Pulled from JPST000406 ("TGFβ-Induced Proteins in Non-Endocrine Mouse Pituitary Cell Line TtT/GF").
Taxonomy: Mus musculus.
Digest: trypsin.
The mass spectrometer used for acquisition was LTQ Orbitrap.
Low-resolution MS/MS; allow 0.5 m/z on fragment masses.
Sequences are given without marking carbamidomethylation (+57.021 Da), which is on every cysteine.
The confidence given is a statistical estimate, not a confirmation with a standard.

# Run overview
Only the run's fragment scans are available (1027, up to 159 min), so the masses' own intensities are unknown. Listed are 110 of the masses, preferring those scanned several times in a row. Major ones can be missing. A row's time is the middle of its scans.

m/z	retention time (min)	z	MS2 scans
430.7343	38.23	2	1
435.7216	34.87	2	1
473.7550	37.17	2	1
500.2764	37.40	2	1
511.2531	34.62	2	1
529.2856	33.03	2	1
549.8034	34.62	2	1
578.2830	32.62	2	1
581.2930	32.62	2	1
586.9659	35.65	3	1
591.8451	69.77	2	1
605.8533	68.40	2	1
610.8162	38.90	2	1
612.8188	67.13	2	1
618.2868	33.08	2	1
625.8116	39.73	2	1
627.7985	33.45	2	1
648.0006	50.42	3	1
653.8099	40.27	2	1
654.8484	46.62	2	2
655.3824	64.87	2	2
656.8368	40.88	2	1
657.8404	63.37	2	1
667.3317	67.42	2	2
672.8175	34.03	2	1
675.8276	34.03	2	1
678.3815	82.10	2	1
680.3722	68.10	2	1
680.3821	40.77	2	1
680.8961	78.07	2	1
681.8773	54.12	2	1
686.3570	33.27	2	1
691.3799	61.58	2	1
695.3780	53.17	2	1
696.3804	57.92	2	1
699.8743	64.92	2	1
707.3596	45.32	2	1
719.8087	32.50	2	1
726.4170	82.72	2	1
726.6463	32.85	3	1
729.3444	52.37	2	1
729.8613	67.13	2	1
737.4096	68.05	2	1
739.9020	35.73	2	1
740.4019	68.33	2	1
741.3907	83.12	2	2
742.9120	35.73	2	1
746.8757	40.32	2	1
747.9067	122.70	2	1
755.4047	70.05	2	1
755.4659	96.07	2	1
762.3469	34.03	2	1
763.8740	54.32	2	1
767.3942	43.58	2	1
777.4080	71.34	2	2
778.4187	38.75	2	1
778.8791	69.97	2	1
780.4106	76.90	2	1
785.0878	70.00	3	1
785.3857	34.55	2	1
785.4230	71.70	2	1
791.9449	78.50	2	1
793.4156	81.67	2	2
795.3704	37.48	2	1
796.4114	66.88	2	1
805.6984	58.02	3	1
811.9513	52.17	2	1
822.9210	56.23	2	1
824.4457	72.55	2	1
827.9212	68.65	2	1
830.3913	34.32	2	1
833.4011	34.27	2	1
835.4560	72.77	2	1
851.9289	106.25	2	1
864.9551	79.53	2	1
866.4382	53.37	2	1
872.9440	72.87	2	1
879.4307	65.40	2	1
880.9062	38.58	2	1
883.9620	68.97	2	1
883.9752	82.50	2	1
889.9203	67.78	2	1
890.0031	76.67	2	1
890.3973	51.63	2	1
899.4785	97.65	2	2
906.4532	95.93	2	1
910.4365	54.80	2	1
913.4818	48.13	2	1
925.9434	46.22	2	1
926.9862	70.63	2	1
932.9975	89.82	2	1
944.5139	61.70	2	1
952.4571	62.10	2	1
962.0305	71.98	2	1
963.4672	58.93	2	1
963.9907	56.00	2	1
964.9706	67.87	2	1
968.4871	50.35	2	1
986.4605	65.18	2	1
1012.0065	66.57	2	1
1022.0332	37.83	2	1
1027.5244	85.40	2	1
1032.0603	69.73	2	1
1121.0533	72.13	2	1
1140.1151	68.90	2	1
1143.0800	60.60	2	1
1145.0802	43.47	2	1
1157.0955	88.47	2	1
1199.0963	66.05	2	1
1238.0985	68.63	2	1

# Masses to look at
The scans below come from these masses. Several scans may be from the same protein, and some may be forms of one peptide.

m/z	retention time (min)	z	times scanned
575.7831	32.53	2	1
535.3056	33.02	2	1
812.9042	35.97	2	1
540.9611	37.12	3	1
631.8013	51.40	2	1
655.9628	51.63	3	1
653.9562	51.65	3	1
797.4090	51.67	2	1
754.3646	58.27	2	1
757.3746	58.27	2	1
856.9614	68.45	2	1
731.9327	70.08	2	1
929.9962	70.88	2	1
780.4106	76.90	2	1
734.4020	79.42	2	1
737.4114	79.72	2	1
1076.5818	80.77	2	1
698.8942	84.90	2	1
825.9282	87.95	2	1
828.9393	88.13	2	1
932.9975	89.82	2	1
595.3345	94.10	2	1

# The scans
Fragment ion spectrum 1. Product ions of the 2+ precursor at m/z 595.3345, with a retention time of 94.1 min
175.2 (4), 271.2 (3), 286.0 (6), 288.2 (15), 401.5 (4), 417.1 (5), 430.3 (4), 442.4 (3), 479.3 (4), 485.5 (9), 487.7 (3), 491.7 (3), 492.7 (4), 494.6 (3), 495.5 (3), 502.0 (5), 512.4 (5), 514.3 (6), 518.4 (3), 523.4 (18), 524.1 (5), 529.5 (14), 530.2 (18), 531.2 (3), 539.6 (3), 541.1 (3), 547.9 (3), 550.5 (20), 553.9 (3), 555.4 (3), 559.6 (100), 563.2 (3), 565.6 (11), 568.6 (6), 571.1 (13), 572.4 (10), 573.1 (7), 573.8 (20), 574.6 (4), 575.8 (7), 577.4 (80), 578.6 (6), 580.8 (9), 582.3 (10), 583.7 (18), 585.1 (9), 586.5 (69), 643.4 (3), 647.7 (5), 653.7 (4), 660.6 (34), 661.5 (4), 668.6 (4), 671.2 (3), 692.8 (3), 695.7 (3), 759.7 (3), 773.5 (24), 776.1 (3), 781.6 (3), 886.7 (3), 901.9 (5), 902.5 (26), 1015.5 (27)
Fragment matches: none
Match: unassigned

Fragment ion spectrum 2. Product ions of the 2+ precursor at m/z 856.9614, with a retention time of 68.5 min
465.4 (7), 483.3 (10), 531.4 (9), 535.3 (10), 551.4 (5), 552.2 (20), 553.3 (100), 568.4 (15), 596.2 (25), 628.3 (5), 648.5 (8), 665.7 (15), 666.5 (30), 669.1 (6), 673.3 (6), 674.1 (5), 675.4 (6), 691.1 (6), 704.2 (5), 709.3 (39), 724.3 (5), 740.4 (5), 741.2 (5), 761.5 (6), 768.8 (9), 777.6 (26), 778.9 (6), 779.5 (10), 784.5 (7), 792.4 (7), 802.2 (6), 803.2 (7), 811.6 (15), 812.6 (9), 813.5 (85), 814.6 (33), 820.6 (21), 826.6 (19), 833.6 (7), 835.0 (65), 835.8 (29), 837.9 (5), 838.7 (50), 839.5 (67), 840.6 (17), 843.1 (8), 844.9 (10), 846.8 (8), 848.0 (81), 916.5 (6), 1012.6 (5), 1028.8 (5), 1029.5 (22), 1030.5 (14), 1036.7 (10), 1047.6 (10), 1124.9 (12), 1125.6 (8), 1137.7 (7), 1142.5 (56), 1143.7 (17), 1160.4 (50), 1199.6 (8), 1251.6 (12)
Fragment matches:
553.3: y5
666.5: y6 +L
779.5: y7 +L
1036.7: y10 +GSL
1137.7: y11 +T
1251.6: y12 +N
1047.6: b10
1160.4: b11 +L
535.3: y5-H2O
648.5: y6-H2O
761.5: y7-H2O
916.5: b9-H2O
1029.5: b10-H2O
848.0: precursor-H2O++
1030.5: b10-H2O M+1
Match: TFNVNTGSLLLPSDTK(+6.02)
Assignment confidence: very likely
From: X-ray repair cross-complementing protein 6 (Xrcc6, P23475)

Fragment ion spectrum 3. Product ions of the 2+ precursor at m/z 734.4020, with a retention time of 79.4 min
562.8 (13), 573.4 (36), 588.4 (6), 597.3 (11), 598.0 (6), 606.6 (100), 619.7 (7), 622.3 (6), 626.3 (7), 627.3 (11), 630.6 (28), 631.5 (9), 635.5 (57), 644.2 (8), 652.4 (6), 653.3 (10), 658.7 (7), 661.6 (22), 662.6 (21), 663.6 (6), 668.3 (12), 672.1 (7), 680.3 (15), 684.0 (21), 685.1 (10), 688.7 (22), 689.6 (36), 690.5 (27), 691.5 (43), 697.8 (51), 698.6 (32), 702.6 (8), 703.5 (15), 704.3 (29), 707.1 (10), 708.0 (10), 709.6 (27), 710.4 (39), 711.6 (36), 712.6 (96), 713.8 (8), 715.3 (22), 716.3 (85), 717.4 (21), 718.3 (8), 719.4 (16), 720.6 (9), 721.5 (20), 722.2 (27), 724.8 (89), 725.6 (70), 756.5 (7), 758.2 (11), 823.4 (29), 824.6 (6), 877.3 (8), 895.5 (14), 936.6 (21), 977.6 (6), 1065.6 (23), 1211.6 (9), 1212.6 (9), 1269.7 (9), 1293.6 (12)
Fragment matches:
573.4: y5
710.4: y6 +H
823.4: y7 +I
936.6: y8 +I
1212.6: y10 +FE
1269.7: y11 +G
635.5: y11++
684.0: y12++ +P
895.5: b8
598.0: y10-H2O++
627.3: b6-H2O
1065.6: y9 or b10
824.6: y7 M+1
Match: TPGFEIIHGLLDR
Assignment confidence: near certain
From: Phenylalanine--tRNA ligase beta subunit (Farsb, Q9WUA2)

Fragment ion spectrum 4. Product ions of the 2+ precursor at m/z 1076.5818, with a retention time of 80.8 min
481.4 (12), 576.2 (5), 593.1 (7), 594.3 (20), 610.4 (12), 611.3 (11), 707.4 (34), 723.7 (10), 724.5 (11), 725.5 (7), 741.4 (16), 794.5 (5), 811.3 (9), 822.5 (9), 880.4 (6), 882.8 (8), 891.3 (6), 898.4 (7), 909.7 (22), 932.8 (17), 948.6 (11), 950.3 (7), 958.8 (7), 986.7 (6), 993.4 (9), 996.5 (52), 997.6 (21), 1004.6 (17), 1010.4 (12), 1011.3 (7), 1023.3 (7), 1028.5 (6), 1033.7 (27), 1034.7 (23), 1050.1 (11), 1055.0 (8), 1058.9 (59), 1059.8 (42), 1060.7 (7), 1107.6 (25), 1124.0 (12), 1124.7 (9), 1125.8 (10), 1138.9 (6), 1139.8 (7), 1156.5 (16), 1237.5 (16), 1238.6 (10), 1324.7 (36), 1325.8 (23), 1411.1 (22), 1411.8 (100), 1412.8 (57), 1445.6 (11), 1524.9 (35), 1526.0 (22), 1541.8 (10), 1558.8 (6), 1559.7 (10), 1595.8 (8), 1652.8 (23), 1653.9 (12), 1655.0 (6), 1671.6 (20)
Fragment matches:
481.4: y4
594.3: y5 +L
707.4: y6 +I
822.5: y7 +D
909.7: y8 +S
996.5: y9 +S
1124.7: y10 +Q
1237.5: y11 +L
1324.7: y12 +S
1411.8: y13 +S
1524.9: y14 +I
1595.8: y15 +A
1652.8: y16 +G
1004.6: y19++ +LNQ
741.4: b8
1028.5: b11 +SSL
1156.5: b12 +Q
1445.6: b15 +SSD
1558.8: b16 +I
1671.6: b17 +L
576.2: y5-H2O
1107.6: y10-NH3
724.5: b8-NH3
811.3: b9-NH3
898.4: b10-NH3
1010.4: b11-H2O
1541.8: b16-NH3
610.4: b7-H2O or y11-H2O++
997.6: y9 M+1
1011.3: b11-H2O M+1
1238.6: y11 M+1
1325.8: y12 M+1
1412.8: y13 M+1
1526.0: y14 M+1
1653.9: y16 M+1
Match: SGLNQGAISSLQSSDILNLTK(+6.02)
Assignment confidence: near certain
From: E3 ubiquitin-protein ligase HECTD1 (Hectd1, Q69ZR2)

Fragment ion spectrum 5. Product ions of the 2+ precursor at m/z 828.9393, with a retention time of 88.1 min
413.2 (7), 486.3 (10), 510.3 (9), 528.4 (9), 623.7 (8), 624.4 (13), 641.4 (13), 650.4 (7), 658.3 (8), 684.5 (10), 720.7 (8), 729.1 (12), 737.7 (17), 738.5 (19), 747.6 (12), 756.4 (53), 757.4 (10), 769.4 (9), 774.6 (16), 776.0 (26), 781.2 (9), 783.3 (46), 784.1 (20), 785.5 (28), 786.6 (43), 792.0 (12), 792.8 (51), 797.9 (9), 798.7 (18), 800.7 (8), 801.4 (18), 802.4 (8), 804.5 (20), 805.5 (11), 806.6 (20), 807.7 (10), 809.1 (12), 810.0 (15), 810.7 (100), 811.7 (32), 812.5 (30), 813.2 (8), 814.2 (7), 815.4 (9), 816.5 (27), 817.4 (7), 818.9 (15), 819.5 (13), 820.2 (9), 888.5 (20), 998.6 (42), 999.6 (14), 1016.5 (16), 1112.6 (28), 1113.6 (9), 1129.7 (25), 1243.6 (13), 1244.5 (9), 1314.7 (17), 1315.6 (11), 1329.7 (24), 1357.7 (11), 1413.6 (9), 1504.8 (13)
Fragment matches:
413.2: y3 +LFK(+6.02)
801.4: y6 +CID
888.5: y7 +S
1329.7: y11
769.4: b7
1357.7: b12
1504.8: b13 +F
998.6: b9-H2O
510.3: b5-H2O or y4-H2O
528.4: y4 or b5
624.4: b6-NH3 or y5-NH3
641.4: b6 or y5
1016.5: y8 or b9
1112.6: b10-NH3 or y9-NH3
1129.7: y9 or b10
820.2: precursor-H2O++
802.4: y6 M+1
999.6: b9-H2O M+1
Match: NNVSLLQSCIDLFK(+6.02)
Assignment confidence: near certain
From: Sorting nexin-5 (Snx5, Q9D8U8)

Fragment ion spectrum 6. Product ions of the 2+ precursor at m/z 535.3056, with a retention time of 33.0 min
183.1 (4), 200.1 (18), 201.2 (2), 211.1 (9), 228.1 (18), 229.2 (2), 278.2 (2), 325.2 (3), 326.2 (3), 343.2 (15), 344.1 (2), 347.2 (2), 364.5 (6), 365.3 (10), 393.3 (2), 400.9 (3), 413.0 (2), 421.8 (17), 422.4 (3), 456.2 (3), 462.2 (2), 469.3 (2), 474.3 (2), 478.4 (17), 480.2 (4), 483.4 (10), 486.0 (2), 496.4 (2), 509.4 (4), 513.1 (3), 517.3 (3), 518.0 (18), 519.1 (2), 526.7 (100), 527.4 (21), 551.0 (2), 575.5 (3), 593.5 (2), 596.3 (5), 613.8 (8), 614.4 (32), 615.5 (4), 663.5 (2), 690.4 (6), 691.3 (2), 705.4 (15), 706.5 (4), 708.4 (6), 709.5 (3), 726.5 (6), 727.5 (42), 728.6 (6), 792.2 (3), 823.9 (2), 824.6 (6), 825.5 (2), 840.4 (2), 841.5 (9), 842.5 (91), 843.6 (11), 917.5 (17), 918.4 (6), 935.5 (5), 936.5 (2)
Fragment matches:
365.3: y3 +PDK(+6.02)
527.4: y4 +R(+6.02)
614.4: y5 +S
727.5: y6 +I
364.5: y6++
842.5: y7 +D
421.8: y7++
478.4: y8++ +L
228.1: b2 +NL
343.2: b3 +D
456.2: b4 +I
705.4: b6 +SR(+6.02)
917.5: b8 +PD
509.4: y4-H2O
596.3: y5-H2O
824.6: y7-H2O
211.1: b2-NH3
325.2: b3-H2O
326.2: b3-NH3
200.1: a2
526.7: precursor-H2O++
615.5: y5 M+1
706.5: b6 M+1
728.6: y6 M+1
843.6: y7 M+1
918.4: b8 M+1
Match: NLDISR(+6.02)PDK(+6.02)
Assignment confidence: near certain
From: Dolichyl-diphosphooligosaccharide--protein glycosyltransferase subunit STT3A (Stt3a, P46978)

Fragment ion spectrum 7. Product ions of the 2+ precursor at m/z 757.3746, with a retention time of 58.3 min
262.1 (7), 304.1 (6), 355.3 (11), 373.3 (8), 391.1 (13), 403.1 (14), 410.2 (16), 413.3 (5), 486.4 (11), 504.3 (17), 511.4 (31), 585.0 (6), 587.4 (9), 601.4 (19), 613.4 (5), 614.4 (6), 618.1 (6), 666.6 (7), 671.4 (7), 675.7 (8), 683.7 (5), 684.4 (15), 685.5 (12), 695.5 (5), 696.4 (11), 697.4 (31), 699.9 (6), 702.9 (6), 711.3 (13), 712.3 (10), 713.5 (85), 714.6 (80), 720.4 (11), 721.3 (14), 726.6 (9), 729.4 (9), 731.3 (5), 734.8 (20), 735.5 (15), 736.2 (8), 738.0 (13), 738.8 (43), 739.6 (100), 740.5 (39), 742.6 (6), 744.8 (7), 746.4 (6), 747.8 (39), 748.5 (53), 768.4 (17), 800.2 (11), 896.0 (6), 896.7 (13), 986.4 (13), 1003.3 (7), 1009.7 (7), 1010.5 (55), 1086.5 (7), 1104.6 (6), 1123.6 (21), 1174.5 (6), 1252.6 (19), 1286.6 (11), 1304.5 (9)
Fragment matches:
410.2: y4
511.4: y5 +T
697.4: y6 +W
768.4: y7 +A
896.7: y8 +Q
1010.5: y9 +N
1123.6: y10 +L
1252.6: y11 +E
262.1: b2 +CT
391.1: b3 +E
504.3: b4 +L
746.4: b6 +NQ
1003.3: b8 +AW
1104.6: b9 +T
1304.5: b11 +SL
373.3: b3-H2O
486.4: b4-H2O
601.4: b5-NH3
729.4: b6-NH3
800.2: b7-NH3
986.4: b8-NH3
1086.5: b9-H2O
1174.5: b10-NH3
1286.6: b11-H2O
748.5: precursor-H2O++
Match: CTELNQAWTSLGK(+6.02)
Assignment confidence: near certain
From: Spectrin alpha chain, non-erythrocytic 1 (Sptan1, P16546)

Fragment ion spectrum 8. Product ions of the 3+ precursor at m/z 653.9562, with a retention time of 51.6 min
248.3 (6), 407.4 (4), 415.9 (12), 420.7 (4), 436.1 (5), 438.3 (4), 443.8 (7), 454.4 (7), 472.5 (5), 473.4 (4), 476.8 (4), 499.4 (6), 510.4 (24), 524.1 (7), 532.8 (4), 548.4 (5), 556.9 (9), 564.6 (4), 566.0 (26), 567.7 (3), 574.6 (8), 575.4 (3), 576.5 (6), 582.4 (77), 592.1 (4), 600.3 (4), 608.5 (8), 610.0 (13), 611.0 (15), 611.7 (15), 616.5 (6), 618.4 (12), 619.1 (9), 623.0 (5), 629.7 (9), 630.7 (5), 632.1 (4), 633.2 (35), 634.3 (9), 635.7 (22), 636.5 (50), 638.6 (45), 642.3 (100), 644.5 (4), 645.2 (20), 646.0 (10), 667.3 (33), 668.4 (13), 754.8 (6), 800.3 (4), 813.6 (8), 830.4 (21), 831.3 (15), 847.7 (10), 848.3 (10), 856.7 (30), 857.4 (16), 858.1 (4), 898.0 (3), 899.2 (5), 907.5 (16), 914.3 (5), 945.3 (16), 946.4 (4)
Fragment matches:
248.3: y2 +TK
830.4: y7
415.9: y7++
945.3: y8 +D
813.6: b7
556.9: b10-H2O++
638.6: b11-H2O++
667.3: y6 or y11++
856.7: y15++ or b15++
946.4: y8 M+1
Match: FTIGHAWTTDYGCSDTK
Assignment confidence: near certain
From: Prolyl endopeptidase (Prep, Q9QUR6)

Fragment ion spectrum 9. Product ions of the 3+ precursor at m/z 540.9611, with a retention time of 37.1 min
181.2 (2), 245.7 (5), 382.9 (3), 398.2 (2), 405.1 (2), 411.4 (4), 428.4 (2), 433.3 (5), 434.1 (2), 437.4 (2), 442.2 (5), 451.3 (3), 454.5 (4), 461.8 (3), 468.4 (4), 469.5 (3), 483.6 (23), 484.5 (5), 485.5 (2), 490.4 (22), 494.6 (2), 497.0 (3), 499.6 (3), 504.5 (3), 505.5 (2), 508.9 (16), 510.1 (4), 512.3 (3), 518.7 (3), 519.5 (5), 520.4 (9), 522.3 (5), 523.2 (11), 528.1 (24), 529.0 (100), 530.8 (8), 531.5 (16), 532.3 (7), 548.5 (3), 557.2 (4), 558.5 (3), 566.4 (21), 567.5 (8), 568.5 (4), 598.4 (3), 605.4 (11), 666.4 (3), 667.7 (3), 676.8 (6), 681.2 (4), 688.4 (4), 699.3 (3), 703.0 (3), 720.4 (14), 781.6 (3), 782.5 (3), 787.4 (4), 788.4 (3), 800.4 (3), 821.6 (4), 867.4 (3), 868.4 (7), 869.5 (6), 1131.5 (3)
Fragment matches:
181.2: y1 +R(+6.02)
490.4: y4 +PVI
605.4: y5 +D
720.4: y6 +D
821.6: y7 +T
411.4: y7++
461.8: y8++ +T
512.3: y9++ +T
398.2: b3 +IFH
598.4: b5 +TV
699.3: b6 +T
800.4: b7 +T
451.3: b8++ +T
508.9: b9++ +D
1131.5: b10 +D
566.4: b10++
Match: IFHTVTTTDDPVIR(+6.02)
Assignment confidence: near certain
From: Eukaryotic translation initiation factor 3 subunit D (Eif3d, O70194)

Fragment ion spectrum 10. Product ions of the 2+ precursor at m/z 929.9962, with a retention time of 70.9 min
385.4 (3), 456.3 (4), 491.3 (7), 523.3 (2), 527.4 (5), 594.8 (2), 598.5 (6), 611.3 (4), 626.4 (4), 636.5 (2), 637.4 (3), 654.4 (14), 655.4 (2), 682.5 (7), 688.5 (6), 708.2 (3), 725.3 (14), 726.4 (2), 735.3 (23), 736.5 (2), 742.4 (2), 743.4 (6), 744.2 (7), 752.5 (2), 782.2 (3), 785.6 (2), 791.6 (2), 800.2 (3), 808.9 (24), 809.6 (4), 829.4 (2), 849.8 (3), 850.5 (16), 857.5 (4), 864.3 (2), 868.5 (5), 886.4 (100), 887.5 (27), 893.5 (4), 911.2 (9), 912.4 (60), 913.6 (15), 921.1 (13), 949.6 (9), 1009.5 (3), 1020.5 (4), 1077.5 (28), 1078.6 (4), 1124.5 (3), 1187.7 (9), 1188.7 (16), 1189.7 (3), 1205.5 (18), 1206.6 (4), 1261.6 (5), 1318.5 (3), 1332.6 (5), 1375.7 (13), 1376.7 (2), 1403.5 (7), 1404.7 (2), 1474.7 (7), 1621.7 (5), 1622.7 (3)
Fragment matches:
735.3: y7
850.5: y8 +D
949.6: y9 +V
1020.5: y10 +A
1077.5: y11 +G
1205.5: y12 +Q
1318.5: y13 +I
1375.7: y14 +G
688.5: y14++
808.9: y16++ +LQ
654.4: b6
1009.5: b10
1124.5: b11 +D
1261.6: b12 +H
1332.6: b13 +A
1403.5: b14 +A
1474.7: b15 +A
1621.7: b16 +F
523.3: b5-H2O
637.4: b6-NH3
893.5: b9-NH3
626.4: a6
921.1: precursor-H2O++
655.4: b6 M+1
736.5: y7 M+1
1078.6: y11 M+1
1206.6: y12 M+1
1376.7: y14 M+1
1622.7: b16 M+1
Match: LELQGIQGAVDHAAAFGR(+6.02)
Assignment confidence: near certain
From: Glyoxalase domain-containing protein 4 (Glod4, Q9CPV4)

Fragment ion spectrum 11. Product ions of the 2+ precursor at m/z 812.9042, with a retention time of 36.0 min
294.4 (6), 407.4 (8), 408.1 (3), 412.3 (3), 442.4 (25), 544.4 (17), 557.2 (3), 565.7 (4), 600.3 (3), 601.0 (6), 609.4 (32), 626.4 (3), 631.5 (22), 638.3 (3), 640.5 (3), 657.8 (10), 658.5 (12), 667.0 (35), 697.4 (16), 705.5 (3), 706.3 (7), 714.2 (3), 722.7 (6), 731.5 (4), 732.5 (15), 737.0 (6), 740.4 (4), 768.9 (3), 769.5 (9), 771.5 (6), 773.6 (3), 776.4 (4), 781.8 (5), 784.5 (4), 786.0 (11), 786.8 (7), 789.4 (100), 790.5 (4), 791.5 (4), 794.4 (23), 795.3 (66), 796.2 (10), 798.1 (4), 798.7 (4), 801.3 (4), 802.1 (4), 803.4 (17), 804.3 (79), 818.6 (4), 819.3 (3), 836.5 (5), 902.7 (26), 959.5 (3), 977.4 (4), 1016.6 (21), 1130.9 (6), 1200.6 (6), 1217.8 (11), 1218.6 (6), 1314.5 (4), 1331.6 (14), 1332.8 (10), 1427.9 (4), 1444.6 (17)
Fragment matches:
294.4: y2 +LR(+6.02)
407.4: y3 +L
544.4: y4 +H
631.5: y5 +S
732.5: y6 +T
789.4: y7 +G
902.7: y8 +L
1016.6: y9 +N
1130.9: y10 +N
1217.8: y11 +S
667.0: y12++ +D
731.5: y13++ +E
836.5: b7
1331.6: b12
1444.6: b13 +L
771.5: y7-H2O
705.5: b6-H2O
706.3: b6-NH3
819.3: b7-NH3
977.4: b9-NH3
1314.5: b12-NH3
609.4: b5 or y11++
804.3: precursor-H2O++
790.5: y7 M+1
Match: YEDSNNLGTSHLLR(+6.02)
Assignment confidence: near certain
From: Cytochrome b-c1 complex subunit 2, mitochondrial (Uqcrc2, Q9DB77)

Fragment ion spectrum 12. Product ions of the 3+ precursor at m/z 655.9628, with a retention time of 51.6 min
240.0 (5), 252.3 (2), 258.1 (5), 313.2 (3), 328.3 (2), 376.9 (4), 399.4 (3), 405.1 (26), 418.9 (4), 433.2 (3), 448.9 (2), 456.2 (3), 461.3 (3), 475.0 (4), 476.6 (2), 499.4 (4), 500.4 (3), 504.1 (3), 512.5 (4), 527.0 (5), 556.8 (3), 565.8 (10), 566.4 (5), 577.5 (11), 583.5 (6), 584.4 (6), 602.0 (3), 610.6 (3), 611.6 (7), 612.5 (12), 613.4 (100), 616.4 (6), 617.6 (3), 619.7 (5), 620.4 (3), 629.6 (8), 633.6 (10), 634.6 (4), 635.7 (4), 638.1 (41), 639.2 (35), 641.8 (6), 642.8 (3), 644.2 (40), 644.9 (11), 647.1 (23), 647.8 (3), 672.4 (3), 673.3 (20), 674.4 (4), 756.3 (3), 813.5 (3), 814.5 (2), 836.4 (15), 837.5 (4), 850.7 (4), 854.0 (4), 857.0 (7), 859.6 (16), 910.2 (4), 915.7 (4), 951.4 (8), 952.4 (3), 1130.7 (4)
Compared with scan 8, this peptide measures about 6.02 Da heavier. Shared peaks include scan 8's b7. Shifted by that mass: scan 8's y7 to 836.4, y8 to 951.4.
Fragment matches:
456.2: y4
616.4: y5 +C
673.3: y6 +G
836.4: y7 +Y
951.4: y8 +D
527.0: y9++ +T
577.5: y10++ +T
859.6: y15++
910.2: y16++ +T
813.5: b7
1130.7: b10 +TTD
565.8: b10++
647.1: b11++ +Y
857.0: b15++
674.4: y6 M+1
837.5: y7 M+1
952.4: y8 M+1
Match: FTIGHAWTTDYGCSDTK(+6.02)
Assignment confidence: near certain
From: Prolyl endopeptidase (Prep, Q9QUR6)

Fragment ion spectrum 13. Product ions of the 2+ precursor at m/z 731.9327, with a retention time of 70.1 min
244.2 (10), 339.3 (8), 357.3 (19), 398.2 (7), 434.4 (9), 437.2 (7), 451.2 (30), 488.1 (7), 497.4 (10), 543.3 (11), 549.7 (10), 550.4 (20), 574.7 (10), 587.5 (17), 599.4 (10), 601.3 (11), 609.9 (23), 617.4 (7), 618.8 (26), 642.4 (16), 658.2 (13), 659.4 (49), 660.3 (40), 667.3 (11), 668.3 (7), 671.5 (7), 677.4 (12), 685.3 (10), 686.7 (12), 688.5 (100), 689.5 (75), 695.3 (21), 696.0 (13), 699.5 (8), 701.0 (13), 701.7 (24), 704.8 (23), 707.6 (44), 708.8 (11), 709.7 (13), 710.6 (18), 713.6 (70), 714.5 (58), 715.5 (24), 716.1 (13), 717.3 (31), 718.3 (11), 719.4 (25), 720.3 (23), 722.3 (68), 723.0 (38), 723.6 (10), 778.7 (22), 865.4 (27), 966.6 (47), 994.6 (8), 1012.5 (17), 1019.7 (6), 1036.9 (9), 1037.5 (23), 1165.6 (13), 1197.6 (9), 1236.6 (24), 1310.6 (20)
Fragment matches:
451.2: y4
550.4: y5 +V
865.4: y8 +SDL
966.6: y9 +T
1037.5: y10 +A
1165.6: y11 +Q
1236.6: y12 +A
618.8: y12++
497.4: b5
685.3: b7 +TS
1012.5: b10 +DLV
1197.6: b12 +NA
1310.6: b13 +I
1019.7: y10-H2O
667.3: b7-H2O
994.6: b10-H2O
398.2: a4
723.0: precursor-H2O++
Match: ILAQATSDLVNAIK(+6.02)
Assignment confidence: near certain
From: Talin-1 (Tln1, P26039)

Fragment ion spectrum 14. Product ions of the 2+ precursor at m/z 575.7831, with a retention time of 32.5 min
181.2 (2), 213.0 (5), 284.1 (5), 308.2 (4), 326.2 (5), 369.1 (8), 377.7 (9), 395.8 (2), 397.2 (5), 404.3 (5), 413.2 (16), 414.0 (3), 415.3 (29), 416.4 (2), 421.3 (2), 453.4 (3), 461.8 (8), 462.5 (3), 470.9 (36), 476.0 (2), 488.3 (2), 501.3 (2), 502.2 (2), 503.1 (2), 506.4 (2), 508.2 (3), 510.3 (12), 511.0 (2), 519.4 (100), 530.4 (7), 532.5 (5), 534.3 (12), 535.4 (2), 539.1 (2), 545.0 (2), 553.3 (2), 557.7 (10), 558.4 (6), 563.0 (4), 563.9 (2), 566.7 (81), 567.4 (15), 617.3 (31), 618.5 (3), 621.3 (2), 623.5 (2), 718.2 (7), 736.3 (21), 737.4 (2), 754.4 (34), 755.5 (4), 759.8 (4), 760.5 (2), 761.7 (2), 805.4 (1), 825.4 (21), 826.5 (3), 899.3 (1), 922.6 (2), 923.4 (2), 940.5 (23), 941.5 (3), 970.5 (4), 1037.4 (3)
Fragment matches:
181.2: y1 +R(+6.02)
415.3: y3 +YA
530.4: y4 +D
617.3: y5 +S
754.4: y6 +H
377.7: y6++
825.4: y7 +A
413.2: y7++
940.5: y8 +D
470.9: y8++
1037.4: y9 +P
519.4: y9++
326.2: b3 +LPD
534.3: b5 +AH
736.3: b7 +SD
970.5: b9 +YA
923.4: y8-NH3
510.3: y9-H2O++
308.2: b3-H2O
506.4: a5
566.7: precursor-H2O++
416.4: y3 M+1
535.4: b5 M+1
618.5: y5 M+1
755.5: y6 M+1
826.5: y7 M+1
941.5: y8 M+1
Match: LPDAHSDYAR(+6.02)
Assignment confidence: near certain
From: RNA-binding protein 14 (Rbm14, Q8C2Q3)

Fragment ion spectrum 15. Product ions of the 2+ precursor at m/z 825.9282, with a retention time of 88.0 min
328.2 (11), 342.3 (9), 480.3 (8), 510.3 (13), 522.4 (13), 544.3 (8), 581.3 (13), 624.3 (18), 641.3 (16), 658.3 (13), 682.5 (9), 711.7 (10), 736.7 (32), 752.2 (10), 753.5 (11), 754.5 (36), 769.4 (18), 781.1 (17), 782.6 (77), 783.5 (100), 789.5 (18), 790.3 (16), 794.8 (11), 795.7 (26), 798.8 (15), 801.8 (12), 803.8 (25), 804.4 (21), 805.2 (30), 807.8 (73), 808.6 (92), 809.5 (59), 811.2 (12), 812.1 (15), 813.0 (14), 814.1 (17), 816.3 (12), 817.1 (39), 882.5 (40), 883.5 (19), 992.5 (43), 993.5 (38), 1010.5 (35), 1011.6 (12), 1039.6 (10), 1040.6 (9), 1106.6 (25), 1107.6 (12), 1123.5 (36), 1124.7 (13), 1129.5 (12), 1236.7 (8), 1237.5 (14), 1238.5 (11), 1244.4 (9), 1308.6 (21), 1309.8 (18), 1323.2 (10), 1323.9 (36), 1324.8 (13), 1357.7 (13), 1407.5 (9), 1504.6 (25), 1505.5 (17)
Compared with scan 5, the neutral mass is about 6.02 Da lighter. The peaks in common include that scan's b7 and b12. Shifted by that mass: scan 5's y7 to 882.5, y11 to 1323.9.
Fragment matches:
522.4: y4
882.5: y7 +SCI
1010.5: y8 +Q
1123.5: y9 +L
1236.7: y10 +L
1323.9: y11 +S
328.2: b3 +NNV
641.3: b6 +SLL
769.4: b7 +Q
1129.5: b10 +SCI
1357.7: b12 +DL
1106.6: y9-NH3
510.3: b5-H2O
624.3: b6-NH3
817.1: precursor-H2O++
883.5: y7 M+1
1011.6: y8 M+1
1107.6: y9-NH3 M+1
1324.8: y11 M+1
Match: NNVSLLQSCIDLFK
Assignment confidence: near certain
From: Sorting nexin-5 (Snx5, Q9D8U8)

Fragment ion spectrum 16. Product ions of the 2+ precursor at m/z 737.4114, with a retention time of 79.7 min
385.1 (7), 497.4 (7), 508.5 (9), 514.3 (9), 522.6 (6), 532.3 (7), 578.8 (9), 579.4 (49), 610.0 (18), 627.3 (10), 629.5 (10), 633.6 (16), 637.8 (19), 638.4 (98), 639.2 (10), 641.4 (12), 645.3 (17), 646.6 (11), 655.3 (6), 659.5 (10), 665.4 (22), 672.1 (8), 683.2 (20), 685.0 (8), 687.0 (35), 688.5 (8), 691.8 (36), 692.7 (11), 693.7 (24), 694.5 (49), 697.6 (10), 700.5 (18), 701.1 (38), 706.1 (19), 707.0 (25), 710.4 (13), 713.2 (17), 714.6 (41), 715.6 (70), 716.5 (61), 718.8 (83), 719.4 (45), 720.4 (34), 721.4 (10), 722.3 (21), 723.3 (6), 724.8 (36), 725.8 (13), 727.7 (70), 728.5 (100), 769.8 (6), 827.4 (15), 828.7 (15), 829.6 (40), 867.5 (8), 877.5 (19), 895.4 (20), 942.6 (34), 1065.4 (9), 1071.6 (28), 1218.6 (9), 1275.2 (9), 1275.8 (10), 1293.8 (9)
Compared with scan 3, this peptide measures about 6.02 Da heavier. Shifted by that mass: that scan's y5 to 579.4, y6 to 716.5, y7 to 829.6, y8 to 942.6, y10 to 1218.6.
Fragment matches:
579.4: y5
716.5: y6 +H
829.6: y7 +I
942.6: y8 +I
1071.6: y9 +E
1218.6: y10 +F
610.0: y10++
1275.8: y11 +G
638.4: y11++
687.0: y12++ +P
532.3: b5
645.3: b6 +I
1293.8: b12
385.1: b4-H2O
514.3: b5-H2O
627.3: b6-H2O
877.5: b8-H2O
867.5: a8
728.5: precursor-H2O++
Match: TPGFEIIHGLLDR(+6.02)
Assignment confidence: near certain
From: Phenylalanine--tRNA ligase beta subunit (Farsb, Q9WUA2)

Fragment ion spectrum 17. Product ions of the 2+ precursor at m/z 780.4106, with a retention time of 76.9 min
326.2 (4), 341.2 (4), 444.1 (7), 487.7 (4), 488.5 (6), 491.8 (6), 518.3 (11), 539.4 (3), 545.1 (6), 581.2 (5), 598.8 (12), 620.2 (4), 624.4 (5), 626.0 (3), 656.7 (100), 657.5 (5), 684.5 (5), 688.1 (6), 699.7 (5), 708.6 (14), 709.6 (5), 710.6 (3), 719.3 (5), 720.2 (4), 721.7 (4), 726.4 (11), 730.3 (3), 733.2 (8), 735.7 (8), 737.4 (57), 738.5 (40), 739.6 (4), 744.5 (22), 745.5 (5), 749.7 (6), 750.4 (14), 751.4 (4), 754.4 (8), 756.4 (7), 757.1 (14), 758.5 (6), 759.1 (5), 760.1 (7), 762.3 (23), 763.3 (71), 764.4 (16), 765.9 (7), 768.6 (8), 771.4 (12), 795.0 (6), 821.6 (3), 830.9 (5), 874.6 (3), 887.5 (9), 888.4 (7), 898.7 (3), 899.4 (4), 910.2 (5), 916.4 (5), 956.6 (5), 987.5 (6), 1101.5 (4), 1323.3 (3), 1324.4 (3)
Fragment matches:
545.1: y5
887.5: y9
1101.5: y11 +DV
656.7: y13++ +PL
916.4: b9
726.4: y7-NH3
598.8: y12-H2O++
771.4: precursor-H2O++
Match: TFPLDVGSVVGYSGR(+6.02)
Assignment confidence: very likely
From: Prolyl endopeptidase (Prep, Q9QUR6)

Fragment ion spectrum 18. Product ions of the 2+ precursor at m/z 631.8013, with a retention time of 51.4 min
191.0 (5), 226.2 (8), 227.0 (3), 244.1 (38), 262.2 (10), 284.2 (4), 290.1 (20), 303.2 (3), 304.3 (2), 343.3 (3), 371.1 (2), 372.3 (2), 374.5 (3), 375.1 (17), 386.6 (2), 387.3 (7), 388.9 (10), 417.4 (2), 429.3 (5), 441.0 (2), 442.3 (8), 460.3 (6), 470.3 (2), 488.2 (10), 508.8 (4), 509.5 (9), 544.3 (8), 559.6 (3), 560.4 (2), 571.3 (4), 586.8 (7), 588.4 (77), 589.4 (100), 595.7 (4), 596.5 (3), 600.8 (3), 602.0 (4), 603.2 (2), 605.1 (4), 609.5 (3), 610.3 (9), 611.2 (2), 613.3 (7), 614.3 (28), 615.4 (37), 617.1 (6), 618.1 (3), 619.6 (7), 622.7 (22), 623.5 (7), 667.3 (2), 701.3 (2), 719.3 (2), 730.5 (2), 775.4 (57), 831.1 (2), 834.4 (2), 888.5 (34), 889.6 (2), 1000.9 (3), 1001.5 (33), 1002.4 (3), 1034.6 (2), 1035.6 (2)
Fragment matches:
429.3: y3 +TFR(+6.02)
544.3: y4 +D
615.4: y5 +A
775.4: y6 +C
888.5: y7 +I
1001.5: y8 +L
262.2: b2 +TC
375.1: b3 +L
488.2: b4 +I
719.3: b6 +CA
834.4: b7 +D
244.1: b2-H2O
470.3: b4-H2O
701.3: b6-H2O
460.3: a4
622.7: precursor-H2O++
889.6: y7 M+1
1002.4: y8 M+1
Match: TCLICADTFR(+6.02)
Assignment confidence: near certain
From: Signal recognition particle subunit SRP54 (Srp54, P14576)

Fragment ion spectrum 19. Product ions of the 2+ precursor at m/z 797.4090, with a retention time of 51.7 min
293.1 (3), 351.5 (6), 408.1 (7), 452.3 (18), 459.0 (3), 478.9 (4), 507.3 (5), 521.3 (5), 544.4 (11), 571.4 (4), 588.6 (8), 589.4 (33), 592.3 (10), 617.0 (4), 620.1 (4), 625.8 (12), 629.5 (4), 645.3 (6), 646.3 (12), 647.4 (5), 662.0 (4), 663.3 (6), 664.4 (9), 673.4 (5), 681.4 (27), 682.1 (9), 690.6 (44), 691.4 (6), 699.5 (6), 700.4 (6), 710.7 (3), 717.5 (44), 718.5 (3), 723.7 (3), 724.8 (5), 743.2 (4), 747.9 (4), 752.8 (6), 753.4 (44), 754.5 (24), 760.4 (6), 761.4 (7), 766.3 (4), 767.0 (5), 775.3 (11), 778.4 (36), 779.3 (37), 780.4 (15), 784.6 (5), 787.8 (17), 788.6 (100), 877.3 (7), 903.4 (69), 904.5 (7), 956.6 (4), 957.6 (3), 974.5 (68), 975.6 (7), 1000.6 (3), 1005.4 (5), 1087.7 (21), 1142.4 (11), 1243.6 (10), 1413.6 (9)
Fragment matches:
452.3: y4
589.4: y5 +H
717.5: y6 +Q
903.4: y7 +W
974.5: y8 +A
1087.7: y9 +L
544.4: y9++
625.8: y10++ +Y
690.6: y11++ +E
747.9: y12++ +D
507.3: b4
620.1: b5 +L
877.3: b7 +AW
1005.4: b8 +Q
1142.4: b9 +H
1243.6: b10 +T
1413.6: b12 +GL
571.4: y5-H2O
699.5: y6-H2O
700.4: y6-NH3
956.6: y8-H2O
681.4: y11-H2O++
673.4: b6-H2O
592.3: a5
788.6: precursor-H2O++
718.5: y6 M+1
904.5: y7 M+1
975.6: y8 M+1
Match: VDEYLAWQHTGLR(+6.02)
Assignment confidence: near certain
From: Glutathione S-transferase theta-1 (Gstt1, Q64471)

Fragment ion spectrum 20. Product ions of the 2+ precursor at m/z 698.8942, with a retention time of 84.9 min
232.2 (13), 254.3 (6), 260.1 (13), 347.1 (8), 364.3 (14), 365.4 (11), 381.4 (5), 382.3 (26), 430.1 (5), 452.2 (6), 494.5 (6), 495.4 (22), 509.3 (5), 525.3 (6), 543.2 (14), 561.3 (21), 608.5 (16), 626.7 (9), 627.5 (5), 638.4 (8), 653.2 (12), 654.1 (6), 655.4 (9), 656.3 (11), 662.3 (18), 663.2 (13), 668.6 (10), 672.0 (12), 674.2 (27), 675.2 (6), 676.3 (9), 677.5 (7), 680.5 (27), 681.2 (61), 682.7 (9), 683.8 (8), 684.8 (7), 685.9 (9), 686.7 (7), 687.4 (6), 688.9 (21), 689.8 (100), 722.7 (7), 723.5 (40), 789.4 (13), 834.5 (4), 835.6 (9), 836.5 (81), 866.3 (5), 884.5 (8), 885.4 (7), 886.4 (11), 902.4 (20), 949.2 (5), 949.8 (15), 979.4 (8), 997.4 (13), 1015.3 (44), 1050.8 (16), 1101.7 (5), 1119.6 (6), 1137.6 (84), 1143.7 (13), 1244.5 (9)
Fragment matches:
254.3: y2 +TK(+6.02)
382.3: y3 +Q
495.4: y4 +I
608.5: y5 +L
723.5: y6 +D
836.5: y7 +L
949.8: y8 +L
1050.8: y9 +T
1137.6: y10 +S
260.1: b2 +CV
347.1: b3 +S
561.3: b5 +TL
674.2: b6 +L
789.4: b7 +D
902.4: b8 +L
1015.3: b9 +I
1143.7: b10 +Q
1244.5: b11 +T
364.3: y3-H2O
1119.6: y10-H2O
430.1: b4-H2O
543.2: b5-H2O
656.3: b6-H2O
884.5: b8-H2O
997.4: b9-H2O
232.2: a2
689.8: precursor-H2O++
675.2: b6 M+1
Match: CVSTLLDLIQTK(+6.02)
Assignment confidence: near certain
From: AP-2 complex subunit beta (Ap2b1, Q9DBG3) (or a close relative)

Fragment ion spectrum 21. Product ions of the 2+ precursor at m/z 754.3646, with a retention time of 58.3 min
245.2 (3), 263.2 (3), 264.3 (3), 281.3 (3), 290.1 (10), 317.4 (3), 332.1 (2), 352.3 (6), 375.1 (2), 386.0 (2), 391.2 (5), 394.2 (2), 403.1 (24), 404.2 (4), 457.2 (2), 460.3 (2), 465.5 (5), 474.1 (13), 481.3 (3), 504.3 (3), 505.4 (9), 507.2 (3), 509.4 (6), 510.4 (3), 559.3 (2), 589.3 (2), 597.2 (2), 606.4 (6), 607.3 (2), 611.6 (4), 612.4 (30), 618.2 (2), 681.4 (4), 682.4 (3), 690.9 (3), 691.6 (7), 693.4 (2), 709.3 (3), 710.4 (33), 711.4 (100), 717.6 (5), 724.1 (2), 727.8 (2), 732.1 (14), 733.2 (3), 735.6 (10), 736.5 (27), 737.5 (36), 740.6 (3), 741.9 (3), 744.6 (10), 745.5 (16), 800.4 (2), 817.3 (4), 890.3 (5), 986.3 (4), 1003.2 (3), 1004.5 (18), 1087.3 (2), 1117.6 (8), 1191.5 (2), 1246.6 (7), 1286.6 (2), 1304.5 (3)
Against scan 7, this peptide measures about 6.02 Da lighter. Shared peaks include scan 7's b3, b4 and b11. Moved by the same mass: that scan's y4 to 404.2, y5 to 505.4, y9 to 1004.5, y10 to 1117.6, y11 to 1246.6.
Fragment matches:
317.4: y3 +LGK
404.2: y4 +S
505.4: y5 +T
1004.5: y9
1117.6: y10 +L
559.3: y10++
1246.6: y11 +E
391.2: b3 +CTE
504.3: b4 +L
618.2: b5 +N
817.3: b7 +QA
1191.5: b10 +WTS
1304.5: b11 +L
800.4: b7-NH3
986.3: b8-NH3
1286.6: b11-H2O
745.5: precursor-H2O++
Match: CTELNQAWTSLGK
Assignment confidence: near certain
From: Spectrin alpha chain, non-erythrocytic 1 (Sptan1, P16546)

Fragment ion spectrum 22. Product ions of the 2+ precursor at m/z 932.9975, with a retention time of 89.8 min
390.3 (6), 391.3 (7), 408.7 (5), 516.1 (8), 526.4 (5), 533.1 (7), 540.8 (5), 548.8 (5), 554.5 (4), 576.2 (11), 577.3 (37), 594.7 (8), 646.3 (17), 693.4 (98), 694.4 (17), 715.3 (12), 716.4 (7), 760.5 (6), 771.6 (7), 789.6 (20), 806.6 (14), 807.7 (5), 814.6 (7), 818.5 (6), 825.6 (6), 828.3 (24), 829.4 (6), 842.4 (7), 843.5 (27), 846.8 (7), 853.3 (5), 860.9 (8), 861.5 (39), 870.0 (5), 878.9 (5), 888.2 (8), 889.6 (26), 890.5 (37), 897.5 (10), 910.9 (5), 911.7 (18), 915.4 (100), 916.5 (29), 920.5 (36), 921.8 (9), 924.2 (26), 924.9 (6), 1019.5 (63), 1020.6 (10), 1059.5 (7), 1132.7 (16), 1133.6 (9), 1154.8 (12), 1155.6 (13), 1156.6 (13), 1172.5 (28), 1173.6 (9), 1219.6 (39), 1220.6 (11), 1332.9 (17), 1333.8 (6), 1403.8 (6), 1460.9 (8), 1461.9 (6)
Fragment matches:
693.4: y6
806.6: y7 +L
920.5: y8 +N
1019.5: y9 +V
1132.7: y10 +I
1219.6: y11 +S
1332.9: y12 +L
1403.8: y13 +A
1460.9: y14 +G
533.1: b5
646.3: b6 +L
1059.5: b10
1172.5: b11 +L
715.3: b7-H2O
828.3: b8-H2O
1155.6: b11-NH3
818.5: a8
924.2: precursor-H2O++
694.4: y6 M+1
716.4: b7-H2O M+1
807.7: y7 M+1
829.4: b8-H2O M+1
1020.6: y9 M+1
1133.6: y10 M+1
1173.6: b11 M+1
1220.6: y11 M+1
1333.8: y12 M+1
1461.9: y14 M+1
Match: CPFGALSIVNLPSNLEK(+6.02)
Assignment confidence: near certain
From: ATP-binding cassette sub-family E member 1 (Abce1, P61222)

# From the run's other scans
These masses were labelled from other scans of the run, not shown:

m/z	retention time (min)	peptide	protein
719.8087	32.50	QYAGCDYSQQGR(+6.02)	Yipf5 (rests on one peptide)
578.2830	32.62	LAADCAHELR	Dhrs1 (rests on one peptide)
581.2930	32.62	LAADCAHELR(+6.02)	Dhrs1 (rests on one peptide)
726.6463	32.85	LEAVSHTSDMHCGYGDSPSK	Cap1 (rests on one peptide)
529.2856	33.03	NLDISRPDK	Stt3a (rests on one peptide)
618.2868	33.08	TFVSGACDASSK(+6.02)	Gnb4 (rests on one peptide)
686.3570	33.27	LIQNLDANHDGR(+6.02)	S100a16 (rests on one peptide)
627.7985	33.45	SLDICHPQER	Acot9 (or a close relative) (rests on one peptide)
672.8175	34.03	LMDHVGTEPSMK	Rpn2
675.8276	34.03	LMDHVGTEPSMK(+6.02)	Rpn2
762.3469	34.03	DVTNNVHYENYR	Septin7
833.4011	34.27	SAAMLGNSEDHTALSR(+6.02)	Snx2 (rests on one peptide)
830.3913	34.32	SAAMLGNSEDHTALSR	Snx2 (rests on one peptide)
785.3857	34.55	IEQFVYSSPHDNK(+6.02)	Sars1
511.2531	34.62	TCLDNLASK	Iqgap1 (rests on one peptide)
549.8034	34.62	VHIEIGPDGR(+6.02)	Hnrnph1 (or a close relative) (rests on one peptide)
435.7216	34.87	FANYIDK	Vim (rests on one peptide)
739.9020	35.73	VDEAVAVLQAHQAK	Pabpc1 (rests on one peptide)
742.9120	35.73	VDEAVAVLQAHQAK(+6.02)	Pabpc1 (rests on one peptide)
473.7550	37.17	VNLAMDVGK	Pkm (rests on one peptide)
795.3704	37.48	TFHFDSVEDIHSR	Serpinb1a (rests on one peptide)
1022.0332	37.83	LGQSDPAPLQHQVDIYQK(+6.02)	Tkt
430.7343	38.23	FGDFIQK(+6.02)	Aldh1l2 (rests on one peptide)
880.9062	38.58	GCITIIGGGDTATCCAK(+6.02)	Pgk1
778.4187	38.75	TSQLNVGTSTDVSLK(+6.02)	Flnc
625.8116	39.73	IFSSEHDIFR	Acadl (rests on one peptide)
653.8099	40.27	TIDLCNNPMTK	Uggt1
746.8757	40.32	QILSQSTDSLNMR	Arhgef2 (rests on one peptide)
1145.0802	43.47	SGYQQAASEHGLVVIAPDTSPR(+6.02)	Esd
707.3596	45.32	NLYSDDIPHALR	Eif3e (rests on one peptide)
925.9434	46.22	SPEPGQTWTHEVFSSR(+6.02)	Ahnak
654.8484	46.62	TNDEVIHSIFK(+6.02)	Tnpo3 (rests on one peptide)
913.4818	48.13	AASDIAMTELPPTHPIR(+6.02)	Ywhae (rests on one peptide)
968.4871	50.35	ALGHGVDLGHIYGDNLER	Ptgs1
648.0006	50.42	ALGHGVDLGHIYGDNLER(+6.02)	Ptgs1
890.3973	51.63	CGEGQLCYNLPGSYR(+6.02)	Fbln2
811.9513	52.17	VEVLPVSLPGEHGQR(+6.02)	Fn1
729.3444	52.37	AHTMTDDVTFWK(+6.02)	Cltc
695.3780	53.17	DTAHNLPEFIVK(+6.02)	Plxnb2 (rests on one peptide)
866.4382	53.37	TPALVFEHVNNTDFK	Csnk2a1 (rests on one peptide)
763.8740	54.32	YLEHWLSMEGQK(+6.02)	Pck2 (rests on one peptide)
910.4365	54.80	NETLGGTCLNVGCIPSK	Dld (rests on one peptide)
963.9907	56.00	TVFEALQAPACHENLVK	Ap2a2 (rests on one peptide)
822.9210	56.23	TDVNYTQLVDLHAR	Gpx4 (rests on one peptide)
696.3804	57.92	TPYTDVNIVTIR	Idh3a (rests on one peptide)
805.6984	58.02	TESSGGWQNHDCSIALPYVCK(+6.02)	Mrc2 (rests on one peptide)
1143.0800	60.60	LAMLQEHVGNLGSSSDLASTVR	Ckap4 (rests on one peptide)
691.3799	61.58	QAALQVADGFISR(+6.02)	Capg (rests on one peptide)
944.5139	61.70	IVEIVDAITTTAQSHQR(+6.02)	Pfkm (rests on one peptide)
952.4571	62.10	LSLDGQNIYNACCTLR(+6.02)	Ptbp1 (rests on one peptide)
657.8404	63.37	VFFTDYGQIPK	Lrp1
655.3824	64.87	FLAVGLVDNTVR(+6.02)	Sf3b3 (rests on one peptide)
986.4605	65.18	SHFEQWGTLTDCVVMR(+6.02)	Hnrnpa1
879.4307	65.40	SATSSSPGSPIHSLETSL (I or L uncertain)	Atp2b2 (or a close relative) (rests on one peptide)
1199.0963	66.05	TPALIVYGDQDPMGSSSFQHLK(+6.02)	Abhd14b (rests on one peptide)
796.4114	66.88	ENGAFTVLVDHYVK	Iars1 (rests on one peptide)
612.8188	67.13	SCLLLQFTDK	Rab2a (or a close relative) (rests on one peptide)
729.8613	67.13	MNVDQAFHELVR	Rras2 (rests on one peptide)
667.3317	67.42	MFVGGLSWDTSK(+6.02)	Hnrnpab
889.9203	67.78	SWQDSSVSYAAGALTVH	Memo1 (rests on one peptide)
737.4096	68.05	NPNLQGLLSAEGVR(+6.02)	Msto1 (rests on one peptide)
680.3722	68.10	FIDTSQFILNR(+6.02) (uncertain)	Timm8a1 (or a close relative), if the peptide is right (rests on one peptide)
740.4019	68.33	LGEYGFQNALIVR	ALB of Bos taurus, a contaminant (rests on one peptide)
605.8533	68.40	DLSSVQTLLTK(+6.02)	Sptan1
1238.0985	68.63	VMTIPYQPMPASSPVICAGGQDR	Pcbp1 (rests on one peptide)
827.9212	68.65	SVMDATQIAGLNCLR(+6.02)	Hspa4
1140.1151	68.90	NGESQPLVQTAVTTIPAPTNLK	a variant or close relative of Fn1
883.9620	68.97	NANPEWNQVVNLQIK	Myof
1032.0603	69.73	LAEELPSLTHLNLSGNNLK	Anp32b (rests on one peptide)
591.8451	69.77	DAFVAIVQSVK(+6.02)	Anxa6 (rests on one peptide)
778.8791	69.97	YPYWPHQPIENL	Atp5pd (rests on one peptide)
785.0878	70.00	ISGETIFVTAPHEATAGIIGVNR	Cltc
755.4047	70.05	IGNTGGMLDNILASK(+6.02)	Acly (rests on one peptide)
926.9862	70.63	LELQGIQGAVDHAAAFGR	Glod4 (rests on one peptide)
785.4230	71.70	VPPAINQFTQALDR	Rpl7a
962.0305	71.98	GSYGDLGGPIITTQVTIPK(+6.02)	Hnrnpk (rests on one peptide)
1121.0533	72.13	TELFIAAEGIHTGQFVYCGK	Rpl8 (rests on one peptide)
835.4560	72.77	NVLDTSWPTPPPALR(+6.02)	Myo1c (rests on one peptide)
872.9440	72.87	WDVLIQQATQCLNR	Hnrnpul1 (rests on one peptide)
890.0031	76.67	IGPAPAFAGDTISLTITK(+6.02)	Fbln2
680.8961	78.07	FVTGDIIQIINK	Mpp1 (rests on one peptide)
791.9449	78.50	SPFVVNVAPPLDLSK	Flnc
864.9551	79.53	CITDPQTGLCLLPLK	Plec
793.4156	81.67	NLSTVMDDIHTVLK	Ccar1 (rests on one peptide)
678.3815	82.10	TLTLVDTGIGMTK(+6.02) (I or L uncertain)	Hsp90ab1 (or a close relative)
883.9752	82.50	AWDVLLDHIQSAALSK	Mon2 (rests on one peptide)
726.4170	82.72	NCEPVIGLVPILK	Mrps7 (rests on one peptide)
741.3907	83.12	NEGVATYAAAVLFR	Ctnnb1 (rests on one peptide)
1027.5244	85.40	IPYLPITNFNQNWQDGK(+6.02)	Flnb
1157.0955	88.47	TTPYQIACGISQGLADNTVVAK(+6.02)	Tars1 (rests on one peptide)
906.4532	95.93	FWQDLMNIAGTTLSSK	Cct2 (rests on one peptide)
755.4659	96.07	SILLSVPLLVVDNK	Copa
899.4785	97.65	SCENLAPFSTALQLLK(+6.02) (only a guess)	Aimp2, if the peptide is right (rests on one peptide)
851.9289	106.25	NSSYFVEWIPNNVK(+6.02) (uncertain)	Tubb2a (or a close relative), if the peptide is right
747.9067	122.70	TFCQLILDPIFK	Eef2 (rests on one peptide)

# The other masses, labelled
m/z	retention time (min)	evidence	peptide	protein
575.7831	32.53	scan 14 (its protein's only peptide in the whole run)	LPDAHSDYAR(+6.02)	Rbm14 (rests on one peptide)
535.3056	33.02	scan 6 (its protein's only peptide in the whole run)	NLDISR(+6.02)PDK(+6.02)	Stt3a (rests on one peptide)
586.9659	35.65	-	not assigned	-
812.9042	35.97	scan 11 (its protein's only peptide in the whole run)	YEDSNNLGTSHLLR(+6.02)	Uqcrc2 (rests on one peptide)
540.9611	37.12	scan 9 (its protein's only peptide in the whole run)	IFHTVTTTDDPVIR(+6.02)	Eif3d (rests on one peptide)
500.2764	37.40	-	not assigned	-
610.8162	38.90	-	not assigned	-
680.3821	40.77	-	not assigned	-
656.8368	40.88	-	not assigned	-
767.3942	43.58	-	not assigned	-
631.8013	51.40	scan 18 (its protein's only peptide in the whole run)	TCLICADTFR(+6.02)	Srp54 (rests on one peptide)
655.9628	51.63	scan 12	FTIGHAWTTDYGCSDTK(+6.02)	Prep
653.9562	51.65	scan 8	FTIGHAWTTDYGCSDTK	Prep
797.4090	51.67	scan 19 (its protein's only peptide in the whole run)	VDEYLAWQHTGLR(+6.02)	Gstt1 (rests on one peptide)
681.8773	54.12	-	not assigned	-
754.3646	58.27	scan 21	CTELNQAWTSLGK	Sptan1
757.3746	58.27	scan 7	CTELNQAWTSLGK(+6.02)	Sptan1
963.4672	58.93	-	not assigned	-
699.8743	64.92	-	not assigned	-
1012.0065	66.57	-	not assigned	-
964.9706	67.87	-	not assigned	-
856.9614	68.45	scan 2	TFNVNTGSLLLPSDTK(+6.02)	Xrcc6
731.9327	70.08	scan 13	ILAQATSDLVNAIK(+6.02)	Tln1
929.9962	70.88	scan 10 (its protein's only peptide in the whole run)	LELQGIQGAVDHAAAFGR(+6.02)	Glod4 (rests on one peptide)
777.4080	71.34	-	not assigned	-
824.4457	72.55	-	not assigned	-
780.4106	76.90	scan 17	TFPLDVGSVVGYSGR(+6.02)	Prep
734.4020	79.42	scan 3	TPGFEIIHGLLDR	Farsb
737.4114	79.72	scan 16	TPGFEIIHGLLDR(+6.02)	Farsb
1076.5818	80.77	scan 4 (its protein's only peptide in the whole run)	SGLNQGAISSLQSSDILNLTK(+6.02)	Hectd1 (rests on one peptide)
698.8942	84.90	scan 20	CVSTLLDLIQTK(+6.02)	Ap2b1 (or a close relative)
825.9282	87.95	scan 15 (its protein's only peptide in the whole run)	NNVSLLQSCIDLFK	Snx5 (rests on one peptide)
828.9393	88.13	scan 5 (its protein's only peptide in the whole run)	NNVSLLQSCIDLFK(+6.02)	Snx5 (rests on one peptide)
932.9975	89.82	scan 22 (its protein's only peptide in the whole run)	CPFGALSIVNLPSNLEK(+6.02)	Abce1 (rests on one peptide)
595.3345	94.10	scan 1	not assigned	-

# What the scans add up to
- Scans 8, 12 and 17: 2 peptides of Prolyl endopeptidase (Prep, Q9QUR6). These scans cover residues 374-388 and 589-605 of its 710 residues.